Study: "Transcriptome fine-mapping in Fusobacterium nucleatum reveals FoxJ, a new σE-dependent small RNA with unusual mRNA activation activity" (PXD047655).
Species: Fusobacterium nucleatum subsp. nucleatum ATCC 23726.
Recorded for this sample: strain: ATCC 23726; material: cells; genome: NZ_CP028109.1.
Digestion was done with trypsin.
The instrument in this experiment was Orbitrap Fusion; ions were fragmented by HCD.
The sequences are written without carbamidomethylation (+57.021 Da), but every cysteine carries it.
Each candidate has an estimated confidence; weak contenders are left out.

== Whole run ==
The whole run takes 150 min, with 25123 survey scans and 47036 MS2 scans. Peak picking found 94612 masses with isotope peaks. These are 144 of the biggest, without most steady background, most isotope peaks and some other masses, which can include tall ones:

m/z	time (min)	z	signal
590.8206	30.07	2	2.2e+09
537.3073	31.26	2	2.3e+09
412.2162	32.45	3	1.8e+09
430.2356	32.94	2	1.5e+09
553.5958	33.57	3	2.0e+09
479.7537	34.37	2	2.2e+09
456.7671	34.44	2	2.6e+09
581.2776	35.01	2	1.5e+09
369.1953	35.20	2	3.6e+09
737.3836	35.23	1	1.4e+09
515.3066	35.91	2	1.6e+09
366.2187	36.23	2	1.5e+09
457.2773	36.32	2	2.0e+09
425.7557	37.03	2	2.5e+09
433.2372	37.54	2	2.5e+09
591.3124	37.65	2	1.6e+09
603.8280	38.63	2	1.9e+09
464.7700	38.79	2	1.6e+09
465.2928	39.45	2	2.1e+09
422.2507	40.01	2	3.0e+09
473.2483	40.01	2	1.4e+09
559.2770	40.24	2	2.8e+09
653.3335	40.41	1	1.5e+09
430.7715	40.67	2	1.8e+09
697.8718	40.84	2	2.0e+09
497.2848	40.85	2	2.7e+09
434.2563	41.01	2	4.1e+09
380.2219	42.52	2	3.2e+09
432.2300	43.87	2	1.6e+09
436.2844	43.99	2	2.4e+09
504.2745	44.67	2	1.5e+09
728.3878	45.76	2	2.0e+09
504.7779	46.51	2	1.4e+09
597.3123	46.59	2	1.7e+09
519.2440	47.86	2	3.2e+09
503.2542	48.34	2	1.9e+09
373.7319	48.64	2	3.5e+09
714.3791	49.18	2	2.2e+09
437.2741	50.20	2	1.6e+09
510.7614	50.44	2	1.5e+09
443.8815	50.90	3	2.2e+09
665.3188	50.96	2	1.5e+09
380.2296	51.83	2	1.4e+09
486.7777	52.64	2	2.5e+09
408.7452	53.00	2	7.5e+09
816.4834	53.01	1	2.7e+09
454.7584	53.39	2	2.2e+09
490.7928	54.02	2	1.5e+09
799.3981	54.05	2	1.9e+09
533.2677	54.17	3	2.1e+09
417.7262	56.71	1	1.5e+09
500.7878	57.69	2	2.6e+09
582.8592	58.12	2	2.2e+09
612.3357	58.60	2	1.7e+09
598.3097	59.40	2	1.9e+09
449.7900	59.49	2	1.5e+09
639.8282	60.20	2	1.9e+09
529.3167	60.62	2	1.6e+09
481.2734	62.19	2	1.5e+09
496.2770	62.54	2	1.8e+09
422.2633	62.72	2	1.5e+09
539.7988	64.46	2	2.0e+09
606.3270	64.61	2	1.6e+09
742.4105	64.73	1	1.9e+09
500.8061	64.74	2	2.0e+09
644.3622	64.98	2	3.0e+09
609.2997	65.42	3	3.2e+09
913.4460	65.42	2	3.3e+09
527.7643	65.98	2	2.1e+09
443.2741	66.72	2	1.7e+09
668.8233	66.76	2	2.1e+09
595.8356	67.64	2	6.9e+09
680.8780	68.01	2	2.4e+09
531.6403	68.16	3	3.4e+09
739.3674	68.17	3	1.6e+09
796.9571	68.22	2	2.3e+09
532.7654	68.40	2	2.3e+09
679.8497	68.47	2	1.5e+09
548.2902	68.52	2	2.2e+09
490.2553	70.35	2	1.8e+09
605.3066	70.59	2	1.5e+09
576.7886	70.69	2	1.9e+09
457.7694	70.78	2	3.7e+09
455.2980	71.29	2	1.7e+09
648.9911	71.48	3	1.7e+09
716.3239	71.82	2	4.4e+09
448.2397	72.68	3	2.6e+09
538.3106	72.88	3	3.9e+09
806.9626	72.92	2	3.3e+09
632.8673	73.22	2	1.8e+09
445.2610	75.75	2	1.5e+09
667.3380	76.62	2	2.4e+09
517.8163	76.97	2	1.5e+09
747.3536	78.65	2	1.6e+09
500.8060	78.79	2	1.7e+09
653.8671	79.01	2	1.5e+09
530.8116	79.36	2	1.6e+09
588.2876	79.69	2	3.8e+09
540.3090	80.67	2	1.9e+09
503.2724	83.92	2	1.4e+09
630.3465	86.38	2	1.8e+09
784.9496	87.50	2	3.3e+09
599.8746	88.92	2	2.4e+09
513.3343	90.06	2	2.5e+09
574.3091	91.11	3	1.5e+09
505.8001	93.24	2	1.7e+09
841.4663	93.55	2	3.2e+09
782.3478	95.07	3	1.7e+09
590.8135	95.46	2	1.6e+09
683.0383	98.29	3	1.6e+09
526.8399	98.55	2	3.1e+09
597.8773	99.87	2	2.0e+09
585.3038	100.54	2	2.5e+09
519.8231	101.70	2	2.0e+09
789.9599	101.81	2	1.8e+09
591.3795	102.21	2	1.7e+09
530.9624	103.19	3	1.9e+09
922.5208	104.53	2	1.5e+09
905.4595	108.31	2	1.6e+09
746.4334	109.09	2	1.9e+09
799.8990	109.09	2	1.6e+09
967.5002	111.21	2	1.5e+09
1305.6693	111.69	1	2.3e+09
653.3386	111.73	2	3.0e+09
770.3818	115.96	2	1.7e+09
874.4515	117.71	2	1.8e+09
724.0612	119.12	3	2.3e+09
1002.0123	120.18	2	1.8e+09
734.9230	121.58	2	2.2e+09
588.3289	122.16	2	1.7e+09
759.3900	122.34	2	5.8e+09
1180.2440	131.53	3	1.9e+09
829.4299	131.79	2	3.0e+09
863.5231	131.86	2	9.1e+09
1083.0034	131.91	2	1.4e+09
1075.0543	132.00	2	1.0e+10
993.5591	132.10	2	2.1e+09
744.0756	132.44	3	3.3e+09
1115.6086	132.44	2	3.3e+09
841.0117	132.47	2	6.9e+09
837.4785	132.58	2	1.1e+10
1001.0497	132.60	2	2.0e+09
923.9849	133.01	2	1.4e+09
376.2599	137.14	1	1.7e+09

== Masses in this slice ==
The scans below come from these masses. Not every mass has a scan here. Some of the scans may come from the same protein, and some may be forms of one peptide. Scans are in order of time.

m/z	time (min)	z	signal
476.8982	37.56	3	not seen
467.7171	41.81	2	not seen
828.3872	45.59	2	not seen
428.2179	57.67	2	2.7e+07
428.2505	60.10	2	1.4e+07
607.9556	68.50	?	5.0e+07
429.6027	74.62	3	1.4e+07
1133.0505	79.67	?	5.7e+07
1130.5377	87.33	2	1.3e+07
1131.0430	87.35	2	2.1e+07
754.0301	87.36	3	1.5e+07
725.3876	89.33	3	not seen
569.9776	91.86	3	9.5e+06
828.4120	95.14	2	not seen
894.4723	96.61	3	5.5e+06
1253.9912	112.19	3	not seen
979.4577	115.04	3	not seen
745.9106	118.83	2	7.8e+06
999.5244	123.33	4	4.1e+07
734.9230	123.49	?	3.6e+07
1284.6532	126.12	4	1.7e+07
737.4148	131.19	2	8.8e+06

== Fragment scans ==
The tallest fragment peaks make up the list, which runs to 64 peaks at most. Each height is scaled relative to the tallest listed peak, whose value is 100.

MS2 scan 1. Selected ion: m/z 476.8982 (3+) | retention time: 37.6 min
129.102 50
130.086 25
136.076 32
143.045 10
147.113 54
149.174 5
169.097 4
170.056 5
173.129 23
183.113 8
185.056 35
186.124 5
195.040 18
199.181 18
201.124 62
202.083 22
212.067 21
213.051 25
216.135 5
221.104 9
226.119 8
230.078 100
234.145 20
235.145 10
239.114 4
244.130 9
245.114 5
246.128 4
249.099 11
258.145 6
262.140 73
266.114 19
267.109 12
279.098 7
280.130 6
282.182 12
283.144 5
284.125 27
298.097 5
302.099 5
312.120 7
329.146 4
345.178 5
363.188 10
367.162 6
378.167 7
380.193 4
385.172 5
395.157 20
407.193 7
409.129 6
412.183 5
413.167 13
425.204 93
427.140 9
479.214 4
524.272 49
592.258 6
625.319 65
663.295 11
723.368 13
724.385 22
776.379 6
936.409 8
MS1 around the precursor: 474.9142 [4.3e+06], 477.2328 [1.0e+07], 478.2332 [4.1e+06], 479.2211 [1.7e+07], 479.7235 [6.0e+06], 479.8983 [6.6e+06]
Suggested sequence: LIEHCIADNESK
Match probability: 90%
Not ruled out: none in contention
Annotated peaks: 147.113 = y1, 129.102 = y1-H2O, 130.086 = y1-NH3, 234.145 = y2, 199.181 = a2, 663.295 = y6, 363.188 = y3, 936.409 = y8, 776.379 = y7, 592.258 = y5, 345.178 = y3-H2O, 216.135 = y2-H2O
Probable second peptide in the scan: DNVTVYDK (2+, m/z 477.23): 230.078 = b2, 262.140 = y2, 329.146 = b3, 425.204 = y3, 524.272 = y4, 625.319 = y5, 724.385 = y6

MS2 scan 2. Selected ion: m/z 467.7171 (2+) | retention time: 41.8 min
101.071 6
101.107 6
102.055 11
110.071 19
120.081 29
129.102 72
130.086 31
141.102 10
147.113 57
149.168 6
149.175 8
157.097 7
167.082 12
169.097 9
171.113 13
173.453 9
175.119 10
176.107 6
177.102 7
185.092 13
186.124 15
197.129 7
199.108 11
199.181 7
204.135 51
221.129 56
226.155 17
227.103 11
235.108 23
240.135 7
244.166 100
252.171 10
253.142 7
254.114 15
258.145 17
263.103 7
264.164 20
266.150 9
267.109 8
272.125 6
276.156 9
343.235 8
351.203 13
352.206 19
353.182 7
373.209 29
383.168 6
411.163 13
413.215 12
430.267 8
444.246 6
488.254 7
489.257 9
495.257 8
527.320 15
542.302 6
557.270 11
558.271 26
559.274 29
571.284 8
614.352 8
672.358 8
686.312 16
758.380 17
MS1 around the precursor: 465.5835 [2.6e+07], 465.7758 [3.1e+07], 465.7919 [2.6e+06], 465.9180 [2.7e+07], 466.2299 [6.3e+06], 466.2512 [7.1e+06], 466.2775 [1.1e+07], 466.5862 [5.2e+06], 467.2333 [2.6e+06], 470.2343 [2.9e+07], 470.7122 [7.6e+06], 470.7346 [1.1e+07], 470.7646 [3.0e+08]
Suggested sequence: no reliable match

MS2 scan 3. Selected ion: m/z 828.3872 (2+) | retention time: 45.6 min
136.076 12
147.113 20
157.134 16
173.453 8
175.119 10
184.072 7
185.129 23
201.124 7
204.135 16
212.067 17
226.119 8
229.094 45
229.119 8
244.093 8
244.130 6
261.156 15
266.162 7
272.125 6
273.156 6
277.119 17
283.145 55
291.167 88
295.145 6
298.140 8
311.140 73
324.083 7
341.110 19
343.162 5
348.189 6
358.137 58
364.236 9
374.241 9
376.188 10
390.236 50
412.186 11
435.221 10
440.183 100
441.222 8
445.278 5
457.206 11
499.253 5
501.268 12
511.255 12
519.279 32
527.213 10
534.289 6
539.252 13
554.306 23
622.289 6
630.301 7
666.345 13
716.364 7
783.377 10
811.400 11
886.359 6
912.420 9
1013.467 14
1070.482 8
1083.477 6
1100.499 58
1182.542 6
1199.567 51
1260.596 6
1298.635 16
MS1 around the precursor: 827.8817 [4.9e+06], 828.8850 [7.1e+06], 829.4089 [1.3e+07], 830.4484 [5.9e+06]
Suggested sequence: NNEVVSTENDLHER
Match probability: 99%
Not ruled out: none in contention
Annotated peaks: 440.183 = b4-NH3, 1100.499 = y9, 358.137 = b3, 1199.567 = y10, 229.094 = b2, 554.306 = y4, 341.110 = b3-NH3, 212.067 = b2-NH3, 1298.635 = y11, 1013.467 = y8, 539.252 = b5-NH3, 457.206 = b4, 175.119 = y1, 783.377 = y6, 912.420 = y7, 244.093 = internal-NE, 229.119 = internal-EV, 441.222 = y3, 201.124 = internal-EV-CO, 1083.477 = y9-NH3, 1182.542 = y10-NH3, 343.162 = internal-NEV

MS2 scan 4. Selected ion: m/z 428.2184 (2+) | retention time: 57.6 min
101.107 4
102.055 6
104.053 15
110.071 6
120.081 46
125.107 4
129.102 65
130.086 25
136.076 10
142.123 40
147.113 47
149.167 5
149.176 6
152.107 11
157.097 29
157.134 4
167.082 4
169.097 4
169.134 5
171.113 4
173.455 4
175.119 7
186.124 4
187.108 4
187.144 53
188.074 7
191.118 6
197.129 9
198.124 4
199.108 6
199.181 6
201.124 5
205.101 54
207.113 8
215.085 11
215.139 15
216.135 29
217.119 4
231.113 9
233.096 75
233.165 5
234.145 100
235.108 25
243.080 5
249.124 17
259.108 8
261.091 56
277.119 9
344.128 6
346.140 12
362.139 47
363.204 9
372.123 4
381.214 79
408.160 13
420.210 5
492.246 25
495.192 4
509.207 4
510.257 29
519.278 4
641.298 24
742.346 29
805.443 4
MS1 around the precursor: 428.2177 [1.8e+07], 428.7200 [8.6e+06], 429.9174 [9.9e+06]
Suggested sequence: ITMEFSK
Match probability: 99%
Not ruled out: none in contention
Annotated peaks: 234.145 = y2, 381.214 = y3, 233.096 = internal-TM, 129.102 = y1-H2O, 261.091 = internal-ME, 205.101 = internal-TM-CO, 187.144 = a2, 147.113 = y1, 362.139 = internal-TME, 120.081 = imm(F), 510.257 = y4, 216.135 = y2-H2O, 742.346 = y6, 130.086 = y1-NH3, 235.108 = internal-FS, 492.246 = y4-H2O, 641.298 = y5, 249.124 = internal-EF-CO, 104.053 = imm(M), 215.139 = b2, 408.160 = internal-MEF, 215.085 = internal-TM-H2O, 197.129 = b2-H2O, 363.204 = y3-H2O, 277.119 = internal-EF, 259.108 = internal-EF-H2O, 207.113 = internal-FS-CO, 344.128 = internal-TME-H2O, 102.055 = imm(E), 243.080 = internal-ME-H2O, 509.207 = internal-TMEF, 217.119 = y2-NH3, 101.107 = imm(K), 495.192 = internal-MEFS

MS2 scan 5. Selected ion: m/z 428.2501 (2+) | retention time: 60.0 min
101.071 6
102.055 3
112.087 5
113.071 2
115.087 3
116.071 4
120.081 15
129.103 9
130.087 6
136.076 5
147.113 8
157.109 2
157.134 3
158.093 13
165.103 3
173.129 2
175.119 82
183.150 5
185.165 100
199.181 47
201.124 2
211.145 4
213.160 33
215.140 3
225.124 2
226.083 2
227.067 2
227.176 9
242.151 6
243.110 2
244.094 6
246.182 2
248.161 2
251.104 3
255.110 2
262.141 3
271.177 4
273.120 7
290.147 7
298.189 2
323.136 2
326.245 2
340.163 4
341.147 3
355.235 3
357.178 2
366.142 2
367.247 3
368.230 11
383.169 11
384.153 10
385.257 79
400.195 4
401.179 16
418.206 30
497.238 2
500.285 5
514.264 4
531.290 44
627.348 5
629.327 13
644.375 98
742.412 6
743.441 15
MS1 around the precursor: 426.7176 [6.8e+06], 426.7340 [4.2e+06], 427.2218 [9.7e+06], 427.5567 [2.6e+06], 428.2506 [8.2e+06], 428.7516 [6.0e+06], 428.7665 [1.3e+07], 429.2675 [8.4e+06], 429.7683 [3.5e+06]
Suggested sequence: IIEDPLR
Match probability: 99%
Not ruled out: none in contention
Annotated peaks: 175.119 = y1, 385.257 = y3, 199.181 = a2, 158.093 = y1-NH3, 629.327 = y5, 368.230 = y3-NH3, 227.176 = b2, 742.412 = y6, 500.285 = y4, 112.087 = imm(R-NH3), 271.177 = y2-NH3, 367.247 = y3-H2O, 102.055 = imm(E), 157.109 = y1-H2O

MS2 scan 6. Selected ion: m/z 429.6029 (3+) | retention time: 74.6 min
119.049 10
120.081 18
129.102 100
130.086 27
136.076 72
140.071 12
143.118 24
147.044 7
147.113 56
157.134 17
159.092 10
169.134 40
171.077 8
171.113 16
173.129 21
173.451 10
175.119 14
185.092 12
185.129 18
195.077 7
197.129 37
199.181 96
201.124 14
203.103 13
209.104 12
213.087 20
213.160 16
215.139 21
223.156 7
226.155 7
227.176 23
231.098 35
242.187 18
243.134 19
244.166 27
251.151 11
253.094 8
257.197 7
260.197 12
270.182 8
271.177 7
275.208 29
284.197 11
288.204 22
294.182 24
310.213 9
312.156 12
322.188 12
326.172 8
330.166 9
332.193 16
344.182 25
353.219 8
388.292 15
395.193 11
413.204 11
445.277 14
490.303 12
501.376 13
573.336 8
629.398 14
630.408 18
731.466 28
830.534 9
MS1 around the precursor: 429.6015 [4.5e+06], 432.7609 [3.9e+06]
Suggested sequence: LIETVTEIIKK
Match probability: 99%
Not ruled out: none in contention
Annotated peaks: 129.102 = y1-H2O, 199.181 = a2, 147.113 = y1, 275.208 = y2, 731.466 = y6, 130.086 = y1-NH3, 344.182 = internal-IET, 227.176 = b2, 388.292 = y3, 501.376 = y4, 312.156 = internal-ETV-H2O, 830.534 = y7, 330.166 = internal-ETV, 326.172 = internal-IET-H2O, 257.197 = y2-H2O

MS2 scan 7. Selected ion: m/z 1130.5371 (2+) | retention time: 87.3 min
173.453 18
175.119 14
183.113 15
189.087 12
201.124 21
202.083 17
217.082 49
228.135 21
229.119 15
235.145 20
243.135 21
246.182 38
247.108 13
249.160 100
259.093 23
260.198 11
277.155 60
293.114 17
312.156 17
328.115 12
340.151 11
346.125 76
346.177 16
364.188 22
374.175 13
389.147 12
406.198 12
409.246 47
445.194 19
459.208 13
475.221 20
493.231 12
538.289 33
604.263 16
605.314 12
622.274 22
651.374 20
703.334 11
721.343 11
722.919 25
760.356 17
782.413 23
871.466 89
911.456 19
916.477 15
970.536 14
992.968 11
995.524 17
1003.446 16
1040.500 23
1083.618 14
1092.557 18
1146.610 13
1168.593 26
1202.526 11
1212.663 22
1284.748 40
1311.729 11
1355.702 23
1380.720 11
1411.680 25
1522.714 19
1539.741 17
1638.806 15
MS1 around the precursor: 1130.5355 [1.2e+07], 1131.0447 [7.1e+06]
Suggested sequence: YLSEEVQNEKEEMLEYVK
Match probability: 99%
Not ruled out: none in contention
Annotated peaks: 249.160 = a2, 346.125 = internal-SEE, 277.155 = b2, 217.082 = internal-SE, 409.246 = y3, 246.182 = y2, 538.289 = y4, 1168.593 = y9, 1411.680 = y11, 1040.500 = y8, 782.413 = y6, 259.093 = internal-EE, 622.274 = b5, 364.188 = b3, 228.135 = internal-VQ, 243.135 = internal-LE, 201.124 = internal-LS, 651.374 = y5, 475.221 = b4-H2O, 1522.714 = y12-NH3, 445.194 = internal-SEEV, 911.456 = y7, 293.114 = internal-EY, 1539.741 = y12, 346.177 = b3-H2O, 604.263 = b5-H2O, 1638.806 = y13, 183.113 = internal-LS-H2O, 229.119 = internal-EV, 459.208 = internal-LSEE, 374.175 = internal-EML, 328.115 = internal-SEE-H2O, 493.231 = b4, 406.198 = internal-LEY, 189.087 = internal-SE-CO, 721.343 = b6, 703.334 = b6-H2O

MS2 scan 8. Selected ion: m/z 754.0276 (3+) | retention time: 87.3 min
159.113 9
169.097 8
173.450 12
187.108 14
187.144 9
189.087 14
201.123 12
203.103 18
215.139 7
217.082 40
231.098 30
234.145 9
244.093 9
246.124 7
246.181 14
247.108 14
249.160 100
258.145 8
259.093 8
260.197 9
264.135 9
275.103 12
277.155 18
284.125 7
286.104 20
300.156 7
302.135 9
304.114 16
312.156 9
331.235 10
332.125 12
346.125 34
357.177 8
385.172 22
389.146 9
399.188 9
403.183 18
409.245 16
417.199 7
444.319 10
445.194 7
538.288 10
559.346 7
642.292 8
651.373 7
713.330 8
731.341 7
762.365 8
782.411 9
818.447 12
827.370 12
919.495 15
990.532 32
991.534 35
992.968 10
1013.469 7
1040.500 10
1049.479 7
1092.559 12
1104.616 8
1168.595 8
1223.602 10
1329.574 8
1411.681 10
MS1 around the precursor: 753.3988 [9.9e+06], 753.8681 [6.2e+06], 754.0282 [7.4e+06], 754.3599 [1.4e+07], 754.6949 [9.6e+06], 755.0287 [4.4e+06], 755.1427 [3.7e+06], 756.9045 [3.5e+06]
The same neutral mass as scan 7, in a different charge state and at about the same time. Recurring here: scan 7's y2, y3, y4, y5, y6, y8, y9 and y11.
Suggested sequence: YLSEEVQNEKEEMLEYVK
Match probability: 99%
Not ruled out: none in contention
Annotated peaks: 249.160 = a2, 346.125 = internal-SEE, 277.155 = b2, 409.245 = y3, 246.181 = y2, 538.288 = y4, 1411.681 = y11, 1040.500 = y8, 782.411 = y6, 1168.595 = y9, 357.177 = internal-EVQ, 651.373 = y5, 445.194 = internal-SEEV

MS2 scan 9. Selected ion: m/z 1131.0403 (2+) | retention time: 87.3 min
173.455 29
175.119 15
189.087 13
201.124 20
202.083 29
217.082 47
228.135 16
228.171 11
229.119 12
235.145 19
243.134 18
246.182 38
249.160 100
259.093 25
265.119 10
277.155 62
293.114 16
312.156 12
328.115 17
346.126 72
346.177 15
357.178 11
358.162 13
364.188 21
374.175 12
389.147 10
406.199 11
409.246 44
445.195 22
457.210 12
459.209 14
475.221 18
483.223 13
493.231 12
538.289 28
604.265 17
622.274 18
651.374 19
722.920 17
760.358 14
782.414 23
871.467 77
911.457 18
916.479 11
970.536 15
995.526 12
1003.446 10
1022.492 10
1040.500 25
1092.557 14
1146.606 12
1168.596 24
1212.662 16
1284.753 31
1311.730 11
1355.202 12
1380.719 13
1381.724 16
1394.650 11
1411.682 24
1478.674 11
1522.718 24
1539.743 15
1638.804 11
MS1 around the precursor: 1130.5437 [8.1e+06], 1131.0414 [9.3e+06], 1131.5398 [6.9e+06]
Suggested sequence: YLSEEVQNEKEEMLEYVK at M+1
Match probability: 99%
Not ruled out: none in contention
Annotated peaks: 249.160 = a2, 346.126 = internal-SEE, 277.155 = b2, 217.082 = internal-SE, 409.246 = y3, 246.182 = y2, 538.289 = y4, 259.093 = internal-EE, 1040.500 = y8, 1168.596 = y9, 1522.718 = y12-NH3, 1411.682 = y11, 782.414 = y6, 445.195 = internal-SEEV, 364.188 = b3, 201.124 = internal-LS, 651.374 = y5, 622.274 = b5, 475.221 = b4-H2O, 243.134 = internal-LE, 911.457 = y7, 604.265 = b5-H2O, 328.115 = internal-SEE-H2O, 228.135 = internal-VQ, 293.114 = internal-EY, 1539.743 = y12, 346.177 = b3-H2O, 459.209 = internal-LSEE, 358.162 = internal-EEV, 189.087 = internal-SE-CO, 493.231 = b4, 229.119 = internal-EV, 374.175 = internal-EML, 1638.804 = y13, 1478.674 = b12, 228.171 = y2-H2O, 406.199 = internal-LEY, 1394.650 = y11-NH3, 357.178 = internal-EVQ, 265.119 = internal-EY-CO, 1022.492 = y8-H2O

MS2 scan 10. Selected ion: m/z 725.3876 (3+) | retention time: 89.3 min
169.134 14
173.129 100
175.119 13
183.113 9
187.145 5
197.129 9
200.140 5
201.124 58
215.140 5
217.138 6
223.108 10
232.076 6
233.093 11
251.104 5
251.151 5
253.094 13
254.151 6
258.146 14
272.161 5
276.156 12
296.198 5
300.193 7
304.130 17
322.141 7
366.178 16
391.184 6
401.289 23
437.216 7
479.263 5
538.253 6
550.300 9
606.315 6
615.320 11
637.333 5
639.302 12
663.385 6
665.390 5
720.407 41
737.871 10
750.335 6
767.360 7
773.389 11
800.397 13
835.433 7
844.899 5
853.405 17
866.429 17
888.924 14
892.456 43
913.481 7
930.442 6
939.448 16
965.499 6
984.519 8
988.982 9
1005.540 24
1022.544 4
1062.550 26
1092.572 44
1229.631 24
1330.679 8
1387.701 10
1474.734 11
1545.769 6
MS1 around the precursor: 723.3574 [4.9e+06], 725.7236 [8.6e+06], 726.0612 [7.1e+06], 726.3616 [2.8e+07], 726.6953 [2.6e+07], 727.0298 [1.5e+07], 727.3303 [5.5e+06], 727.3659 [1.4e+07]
Suggested sequence: YSALLHDIAKPVVQTFDEK
Match probability: 99%
Not ruled out: none in contention
Annotated peaks: 1062.550 = y9, 866.429 = y7, 304.130 = b3-H2O, 366.178 = internal-LHD, 258.146 = y2-H2O, 800.397 = b7, 639.302 = y5, 276.156 = y2, 233.093 = b2-H2O, 223.108 = a2, 984.519 = b9, 322.141 = b3, 767.360 = y6, 437.216 = internal-HDIA, 913.481 = b8, 538.253 = y4, 965.499 = y8, 750.335 = y6-NH3, 254.151 = internal-SAL-H2O, 391.184 = y3, 479.263 = internal-LLHD, 272.161 = internal-SAL, 296.198 = internal-PVV, 251.104 = b2
Probable second peptide in the scan: SIVTACASGTHSIGDGFDLIR (3+, m/z 726.36): 175.119 = y1, 201.124 = b2, 300.193 = b3, 401.289 = y3, 663.385 = y5, 720.407 = y6, 835.433 = y7, 892.456 = y8, 1005.540 = y9, 1092.572 = y10, 1229.631 = y11, 1330.679 = y12, 1387.701 = y13, 1474.734 = y14, 1545.769 = y15

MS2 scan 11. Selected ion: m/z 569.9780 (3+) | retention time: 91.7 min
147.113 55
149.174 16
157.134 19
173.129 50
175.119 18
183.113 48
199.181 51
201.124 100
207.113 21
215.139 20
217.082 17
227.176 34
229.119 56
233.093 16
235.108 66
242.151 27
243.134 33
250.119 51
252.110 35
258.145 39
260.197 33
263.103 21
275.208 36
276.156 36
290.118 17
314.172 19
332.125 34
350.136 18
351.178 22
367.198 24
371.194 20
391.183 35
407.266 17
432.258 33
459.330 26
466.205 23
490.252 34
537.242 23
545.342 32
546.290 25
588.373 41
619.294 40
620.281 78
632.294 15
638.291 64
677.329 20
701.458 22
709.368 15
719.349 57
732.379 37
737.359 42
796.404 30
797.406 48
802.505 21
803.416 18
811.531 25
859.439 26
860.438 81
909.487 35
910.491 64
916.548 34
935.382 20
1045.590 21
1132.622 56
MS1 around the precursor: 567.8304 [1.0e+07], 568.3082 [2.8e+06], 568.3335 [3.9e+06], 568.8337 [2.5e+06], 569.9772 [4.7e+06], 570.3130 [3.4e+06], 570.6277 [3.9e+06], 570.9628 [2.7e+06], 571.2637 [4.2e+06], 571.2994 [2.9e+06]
Suggested sequence: LDFSLSENTIEAIKK
Match probability: 99%
Not ruled out: none in contention
Annotated peaks: 201.124 = a2, 1132.622 = y10, 229.119 = b2, 147.113 = y1, 588.373 = y5, 275.208 = y2, 916.548 = y8, 332.125 = internal-DFS-H2O, 459.330 = y4, 701.458 = y6, 802.505 = y7, 1045.590 = y9, 314.172 = internal-IEA, 350.136 = internal-DFS
Probable second peptide in the scan: IPEEYMGDVMGDLNK (3+, m/z 570.93): 546.290 = y5, 632.294 = b5, 677.329 = y6, 935.382 = b8

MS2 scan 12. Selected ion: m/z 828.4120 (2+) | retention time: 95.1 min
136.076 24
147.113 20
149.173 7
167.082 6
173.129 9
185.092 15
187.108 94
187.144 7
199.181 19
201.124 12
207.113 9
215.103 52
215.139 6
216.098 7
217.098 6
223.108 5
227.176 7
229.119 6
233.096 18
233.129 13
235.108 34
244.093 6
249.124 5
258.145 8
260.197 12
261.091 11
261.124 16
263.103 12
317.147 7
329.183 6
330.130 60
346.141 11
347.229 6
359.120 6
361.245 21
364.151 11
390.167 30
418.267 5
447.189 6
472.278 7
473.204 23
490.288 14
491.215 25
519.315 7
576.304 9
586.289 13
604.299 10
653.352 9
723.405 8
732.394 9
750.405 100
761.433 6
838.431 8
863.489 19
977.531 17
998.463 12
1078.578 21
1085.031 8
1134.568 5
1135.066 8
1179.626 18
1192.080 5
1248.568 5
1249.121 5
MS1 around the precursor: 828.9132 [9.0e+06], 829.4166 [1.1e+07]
Suggested sequence: DVDFTTNLPYETLK
Match probability: 99%
Not ruled out: none in contention
Annotated peaks: 750.405 = y6, 187.108 = a2, 330.130 = b3, 215.103 = b2, 235.108 = internal-DF-CO, 390.167 = internal-PYE, 491.215 = internal-PYET, 136.076 = imm(Y), 1078.578 = y9, 361.245 = y3, 147.113 = y1, 863.489 = y7, 1179.626 = y10, 977.531 = y8, 261.124 = internal-PY, 490.288 = y4, 233.129 = internal-PY-CO, 263.103 = internal-DF, 260.197 = y2, 346.141 = internal-DFT-H2O, 364.151 = internal-DFT, 604.299 = internal-PYETL, 732.394 = y6-H2O, 653.352 = y5, 472.278 = y4-H2O, 317.147 = internal-TTN, 187.144 = internal-TL-CO, 216.098 = internal-TN, 329.183 = internal-TNL, 215.139 = internal-TL, 249.124 = internal-FT

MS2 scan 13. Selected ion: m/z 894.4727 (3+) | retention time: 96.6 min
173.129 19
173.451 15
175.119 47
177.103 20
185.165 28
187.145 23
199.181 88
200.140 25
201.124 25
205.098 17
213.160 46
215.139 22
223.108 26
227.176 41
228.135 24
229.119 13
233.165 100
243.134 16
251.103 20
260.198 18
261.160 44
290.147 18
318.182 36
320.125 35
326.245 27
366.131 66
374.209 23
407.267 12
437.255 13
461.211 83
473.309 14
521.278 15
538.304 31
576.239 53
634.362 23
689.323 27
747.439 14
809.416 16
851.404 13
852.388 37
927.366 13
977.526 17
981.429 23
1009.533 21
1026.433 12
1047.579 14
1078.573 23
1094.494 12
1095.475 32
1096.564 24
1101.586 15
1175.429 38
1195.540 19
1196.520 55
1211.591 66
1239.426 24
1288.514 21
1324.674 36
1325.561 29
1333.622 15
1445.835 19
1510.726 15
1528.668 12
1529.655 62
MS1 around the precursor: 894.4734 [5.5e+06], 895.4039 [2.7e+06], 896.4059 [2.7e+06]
Suggested sequence: unassigned

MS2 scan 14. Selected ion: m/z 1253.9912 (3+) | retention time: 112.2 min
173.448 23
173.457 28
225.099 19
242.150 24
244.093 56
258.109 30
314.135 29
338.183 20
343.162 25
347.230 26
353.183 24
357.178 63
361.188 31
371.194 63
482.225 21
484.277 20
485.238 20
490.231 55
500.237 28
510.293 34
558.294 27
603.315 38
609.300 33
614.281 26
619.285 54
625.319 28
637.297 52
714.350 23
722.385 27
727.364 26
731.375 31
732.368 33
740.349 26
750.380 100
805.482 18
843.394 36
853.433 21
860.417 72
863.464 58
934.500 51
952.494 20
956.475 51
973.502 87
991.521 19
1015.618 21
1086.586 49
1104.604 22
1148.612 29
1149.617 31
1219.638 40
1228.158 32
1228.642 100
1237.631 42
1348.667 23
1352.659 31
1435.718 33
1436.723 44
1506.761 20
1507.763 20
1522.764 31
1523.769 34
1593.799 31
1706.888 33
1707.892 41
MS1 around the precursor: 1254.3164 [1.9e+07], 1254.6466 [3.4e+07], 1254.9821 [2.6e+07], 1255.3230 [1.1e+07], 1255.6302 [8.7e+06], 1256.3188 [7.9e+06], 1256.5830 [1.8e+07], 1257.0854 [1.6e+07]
Suggested sequence: no reliable match

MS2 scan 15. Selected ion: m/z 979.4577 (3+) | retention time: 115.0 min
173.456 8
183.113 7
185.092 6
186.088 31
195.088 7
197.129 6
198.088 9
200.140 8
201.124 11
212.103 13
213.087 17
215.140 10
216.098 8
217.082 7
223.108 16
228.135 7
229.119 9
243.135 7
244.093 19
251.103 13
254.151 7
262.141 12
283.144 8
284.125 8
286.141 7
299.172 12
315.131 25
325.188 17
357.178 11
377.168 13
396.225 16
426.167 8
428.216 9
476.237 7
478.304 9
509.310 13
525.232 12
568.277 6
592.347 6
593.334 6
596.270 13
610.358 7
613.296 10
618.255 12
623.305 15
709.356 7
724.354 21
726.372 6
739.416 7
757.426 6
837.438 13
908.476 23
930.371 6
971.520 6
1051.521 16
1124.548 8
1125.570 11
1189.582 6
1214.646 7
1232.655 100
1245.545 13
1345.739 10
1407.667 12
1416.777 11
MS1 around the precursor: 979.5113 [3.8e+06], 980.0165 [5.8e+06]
Suggested sequence: not identified

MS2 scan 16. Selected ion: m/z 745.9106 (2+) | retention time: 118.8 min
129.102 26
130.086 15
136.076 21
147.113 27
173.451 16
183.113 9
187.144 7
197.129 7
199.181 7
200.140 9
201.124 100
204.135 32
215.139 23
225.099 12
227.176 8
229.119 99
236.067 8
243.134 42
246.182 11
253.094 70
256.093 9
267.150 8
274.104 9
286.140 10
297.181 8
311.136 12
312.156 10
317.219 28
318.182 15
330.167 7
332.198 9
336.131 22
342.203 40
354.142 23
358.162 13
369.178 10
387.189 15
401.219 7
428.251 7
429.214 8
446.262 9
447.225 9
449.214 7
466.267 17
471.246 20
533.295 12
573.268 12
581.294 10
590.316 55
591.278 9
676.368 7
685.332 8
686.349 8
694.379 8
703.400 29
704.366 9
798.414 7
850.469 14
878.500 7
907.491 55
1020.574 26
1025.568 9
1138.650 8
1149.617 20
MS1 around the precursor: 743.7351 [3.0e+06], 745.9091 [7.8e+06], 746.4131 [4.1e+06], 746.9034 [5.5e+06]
Suggested sequence: DLIELGFIGSEIGK
Match probability: 99%
Not ruled out: none in contention
Annotated peaks: 201.124 = a2, 229.119 = b2, 907.491 = y9, 590.316 = y6, 243.134 = internal-IE, 342.203 = b3, 204.135 = y2, 703.400 = y7, 317.219 = y3, 147.113 = y1, 1020.574 = y10, 129.102 = y1-H2O, 215.139 = internal-IE-CO, 471.246 = b4, 1149.617 = y11, 130.086 = y1-NH3, 387.189 = internal-IGSE, 318.182 = internal-LGF, 850.469 = y8, 533.295 = y5, 312.156 = internal-SEI-H2O, 256.093 = internal-GSE-H2O, 447.225 = internal-ELGF, 274.104 = internal-GSE, 446.262 = y4, 227.176 = internal-LI, 199.181 = internal-LI-CO, 428.251 = y4-H2O, 330.167 = internal-SEI
Probable second peptide in the scan: DHTLFALIDGYVK (2+, m/z 746.40): 246.182 = y2, 253.094 = b2, 354.142 = b3, 466.267 = y4, 581.294 = y5, 685.332 = b6, 694.379 = y6, 798.414 = b7, 878.500 = y8, 1025.568 = y9, 1138.650 = y10

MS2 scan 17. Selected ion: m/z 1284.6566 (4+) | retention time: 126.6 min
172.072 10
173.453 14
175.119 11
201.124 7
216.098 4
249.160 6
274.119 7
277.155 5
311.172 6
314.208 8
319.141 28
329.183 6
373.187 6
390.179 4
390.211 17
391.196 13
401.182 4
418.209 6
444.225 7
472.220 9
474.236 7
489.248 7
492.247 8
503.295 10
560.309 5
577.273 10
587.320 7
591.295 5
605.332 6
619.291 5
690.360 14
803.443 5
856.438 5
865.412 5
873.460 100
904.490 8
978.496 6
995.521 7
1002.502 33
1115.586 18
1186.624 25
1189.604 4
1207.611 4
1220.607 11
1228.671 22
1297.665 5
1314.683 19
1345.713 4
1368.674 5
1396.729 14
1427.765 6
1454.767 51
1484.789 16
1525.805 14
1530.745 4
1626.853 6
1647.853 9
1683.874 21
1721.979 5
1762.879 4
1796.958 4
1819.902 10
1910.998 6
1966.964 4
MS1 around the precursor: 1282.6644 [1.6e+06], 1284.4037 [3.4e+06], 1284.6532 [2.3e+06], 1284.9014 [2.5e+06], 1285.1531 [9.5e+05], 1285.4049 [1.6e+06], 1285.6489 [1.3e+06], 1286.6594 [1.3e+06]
Suggested sequence: no peptide assigned

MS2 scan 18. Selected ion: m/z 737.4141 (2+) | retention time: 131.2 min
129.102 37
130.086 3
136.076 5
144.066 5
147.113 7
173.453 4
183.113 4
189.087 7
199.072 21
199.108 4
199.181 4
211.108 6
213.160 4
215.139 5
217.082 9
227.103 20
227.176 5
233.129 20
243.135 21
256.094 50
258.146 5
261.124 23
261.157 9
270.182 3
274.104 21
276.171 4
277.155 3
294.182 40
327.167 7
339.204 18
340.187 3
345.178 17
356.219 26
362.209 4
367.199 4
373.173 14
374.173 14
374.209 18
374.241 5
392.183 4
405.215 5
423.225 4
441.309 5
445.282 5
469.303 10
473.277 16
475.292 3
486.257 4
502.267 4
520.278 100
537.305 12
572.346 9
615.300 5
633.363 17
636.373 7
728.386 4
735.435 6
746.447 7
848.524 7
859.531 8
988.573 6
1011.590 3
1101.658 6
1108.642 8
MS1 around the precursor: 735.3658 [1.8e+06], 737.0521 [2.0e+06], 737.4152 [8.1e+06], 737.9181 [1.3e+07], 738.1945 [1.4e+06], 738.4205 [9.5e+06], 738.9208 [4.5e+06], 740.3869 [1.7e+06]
Suggested sequence: DTGVLELIIPEFK
Match probability: 99%
Not ruled out: none in contention
Annotated peaks: 520.278 = y4, 256.094 = b3-H2O, 294.182 = y2, 129.102 = y1-H2O, 356.219 = internal-LEL, 243.135 = internal-LE, 274.104 = b3, 199.072 = b2-H2O, 227.103 = internal-PE, 345.178 = a4, 633.363 = y5, 374.173 = internal-PEF, 373.173 = b4, 469.303 = internal-LELI, 217.082 = b2, 859.531 = y7, 189.087 = a2, 746.447 = y6, 147.113 = y1, 988.573 = y8, 1101.658 = y9, 405.215 = y3-H2O, 227.176 = internal-LI, 215.139 = internal-LE-CO, 258.146 = internal-TGV, 615.300 = b6, 502.267 = y4-H2O, 276.171 = y2-H2O, 199.108 = internal-PE-CO, 199.181 = internal-LI-CO, 423.225 = y3, 213.160 = internal-VL, 728.386 = b7, 486.257 = b5, 277.155 = y2-NH3, 270.182 = internal-GVL, 340.187 = internal-IPE, 130.086 = y1-NH3

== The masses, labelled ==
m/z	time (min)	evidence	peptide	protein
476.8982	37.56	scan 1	LIEHCIADNESK	HDIG domain protein (D5RB09)
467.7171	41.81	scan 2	no label	-
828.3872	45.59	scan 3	NNEVVSTENDLHER	HDIG domain protein (D5RB09)
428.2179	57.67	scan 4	ITMEFSK	HDIG domain protein (D5RB09)
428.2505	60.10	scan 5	IIEDPLR	HDIG domain protein (D5RB09)
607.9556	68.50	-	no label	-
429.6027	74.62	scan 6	LIETVTEIIKK	HDIG domain protein (D5RB09)
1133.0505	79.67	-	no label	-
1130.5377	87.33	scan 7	YLSEEVQNEKEEMLEYVK	HDIG domain protein (D5RB09)
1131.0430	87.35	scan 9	YLSEEVQNEKEEMLEYVK at M+1	HDIG domain protein (D5RB09)
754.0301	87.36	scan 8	YLSEEVQNEKEEMLEYVK	HDIG domain protein (D5RB09)
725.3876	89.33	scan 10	YSALLHDIAKPVVQTFDEK	HDIG domain protein (D5RB09)
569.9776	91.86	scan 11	LDFSLSENTIEAIKK	HDIG domain protein (D5RB09)
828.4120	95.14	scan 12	DVDFTTNLPYETLK	HDIG domain protein (D5RB09)
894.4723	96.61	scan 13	no label	-
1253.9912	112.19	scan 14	no label	-
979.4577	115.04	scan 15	no label	-
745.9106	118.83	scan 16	DLIELGFIGSEIGK	HDIG domain protein (D5RB09)
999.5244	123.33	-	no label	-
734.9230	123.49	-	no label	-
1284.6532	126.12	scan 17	no label	-
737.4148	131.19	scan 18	DTGVLELIIPEFK	HDIG domain protein (D5RB09)

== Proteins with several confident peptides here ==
- Scans 1, 3, 4, 5, 6, 7, 8, 9, 10, 11, 12, 16 and 18: 11 peptides of HDIG domain protein (HMPREF0397_0394, D5RB09). These scans cover residues 44-57, 162-168, 179-193, 206-212, 228-240, 275-293, 322-332, 360-385, 407-420 and 429-446 of its 451 residues.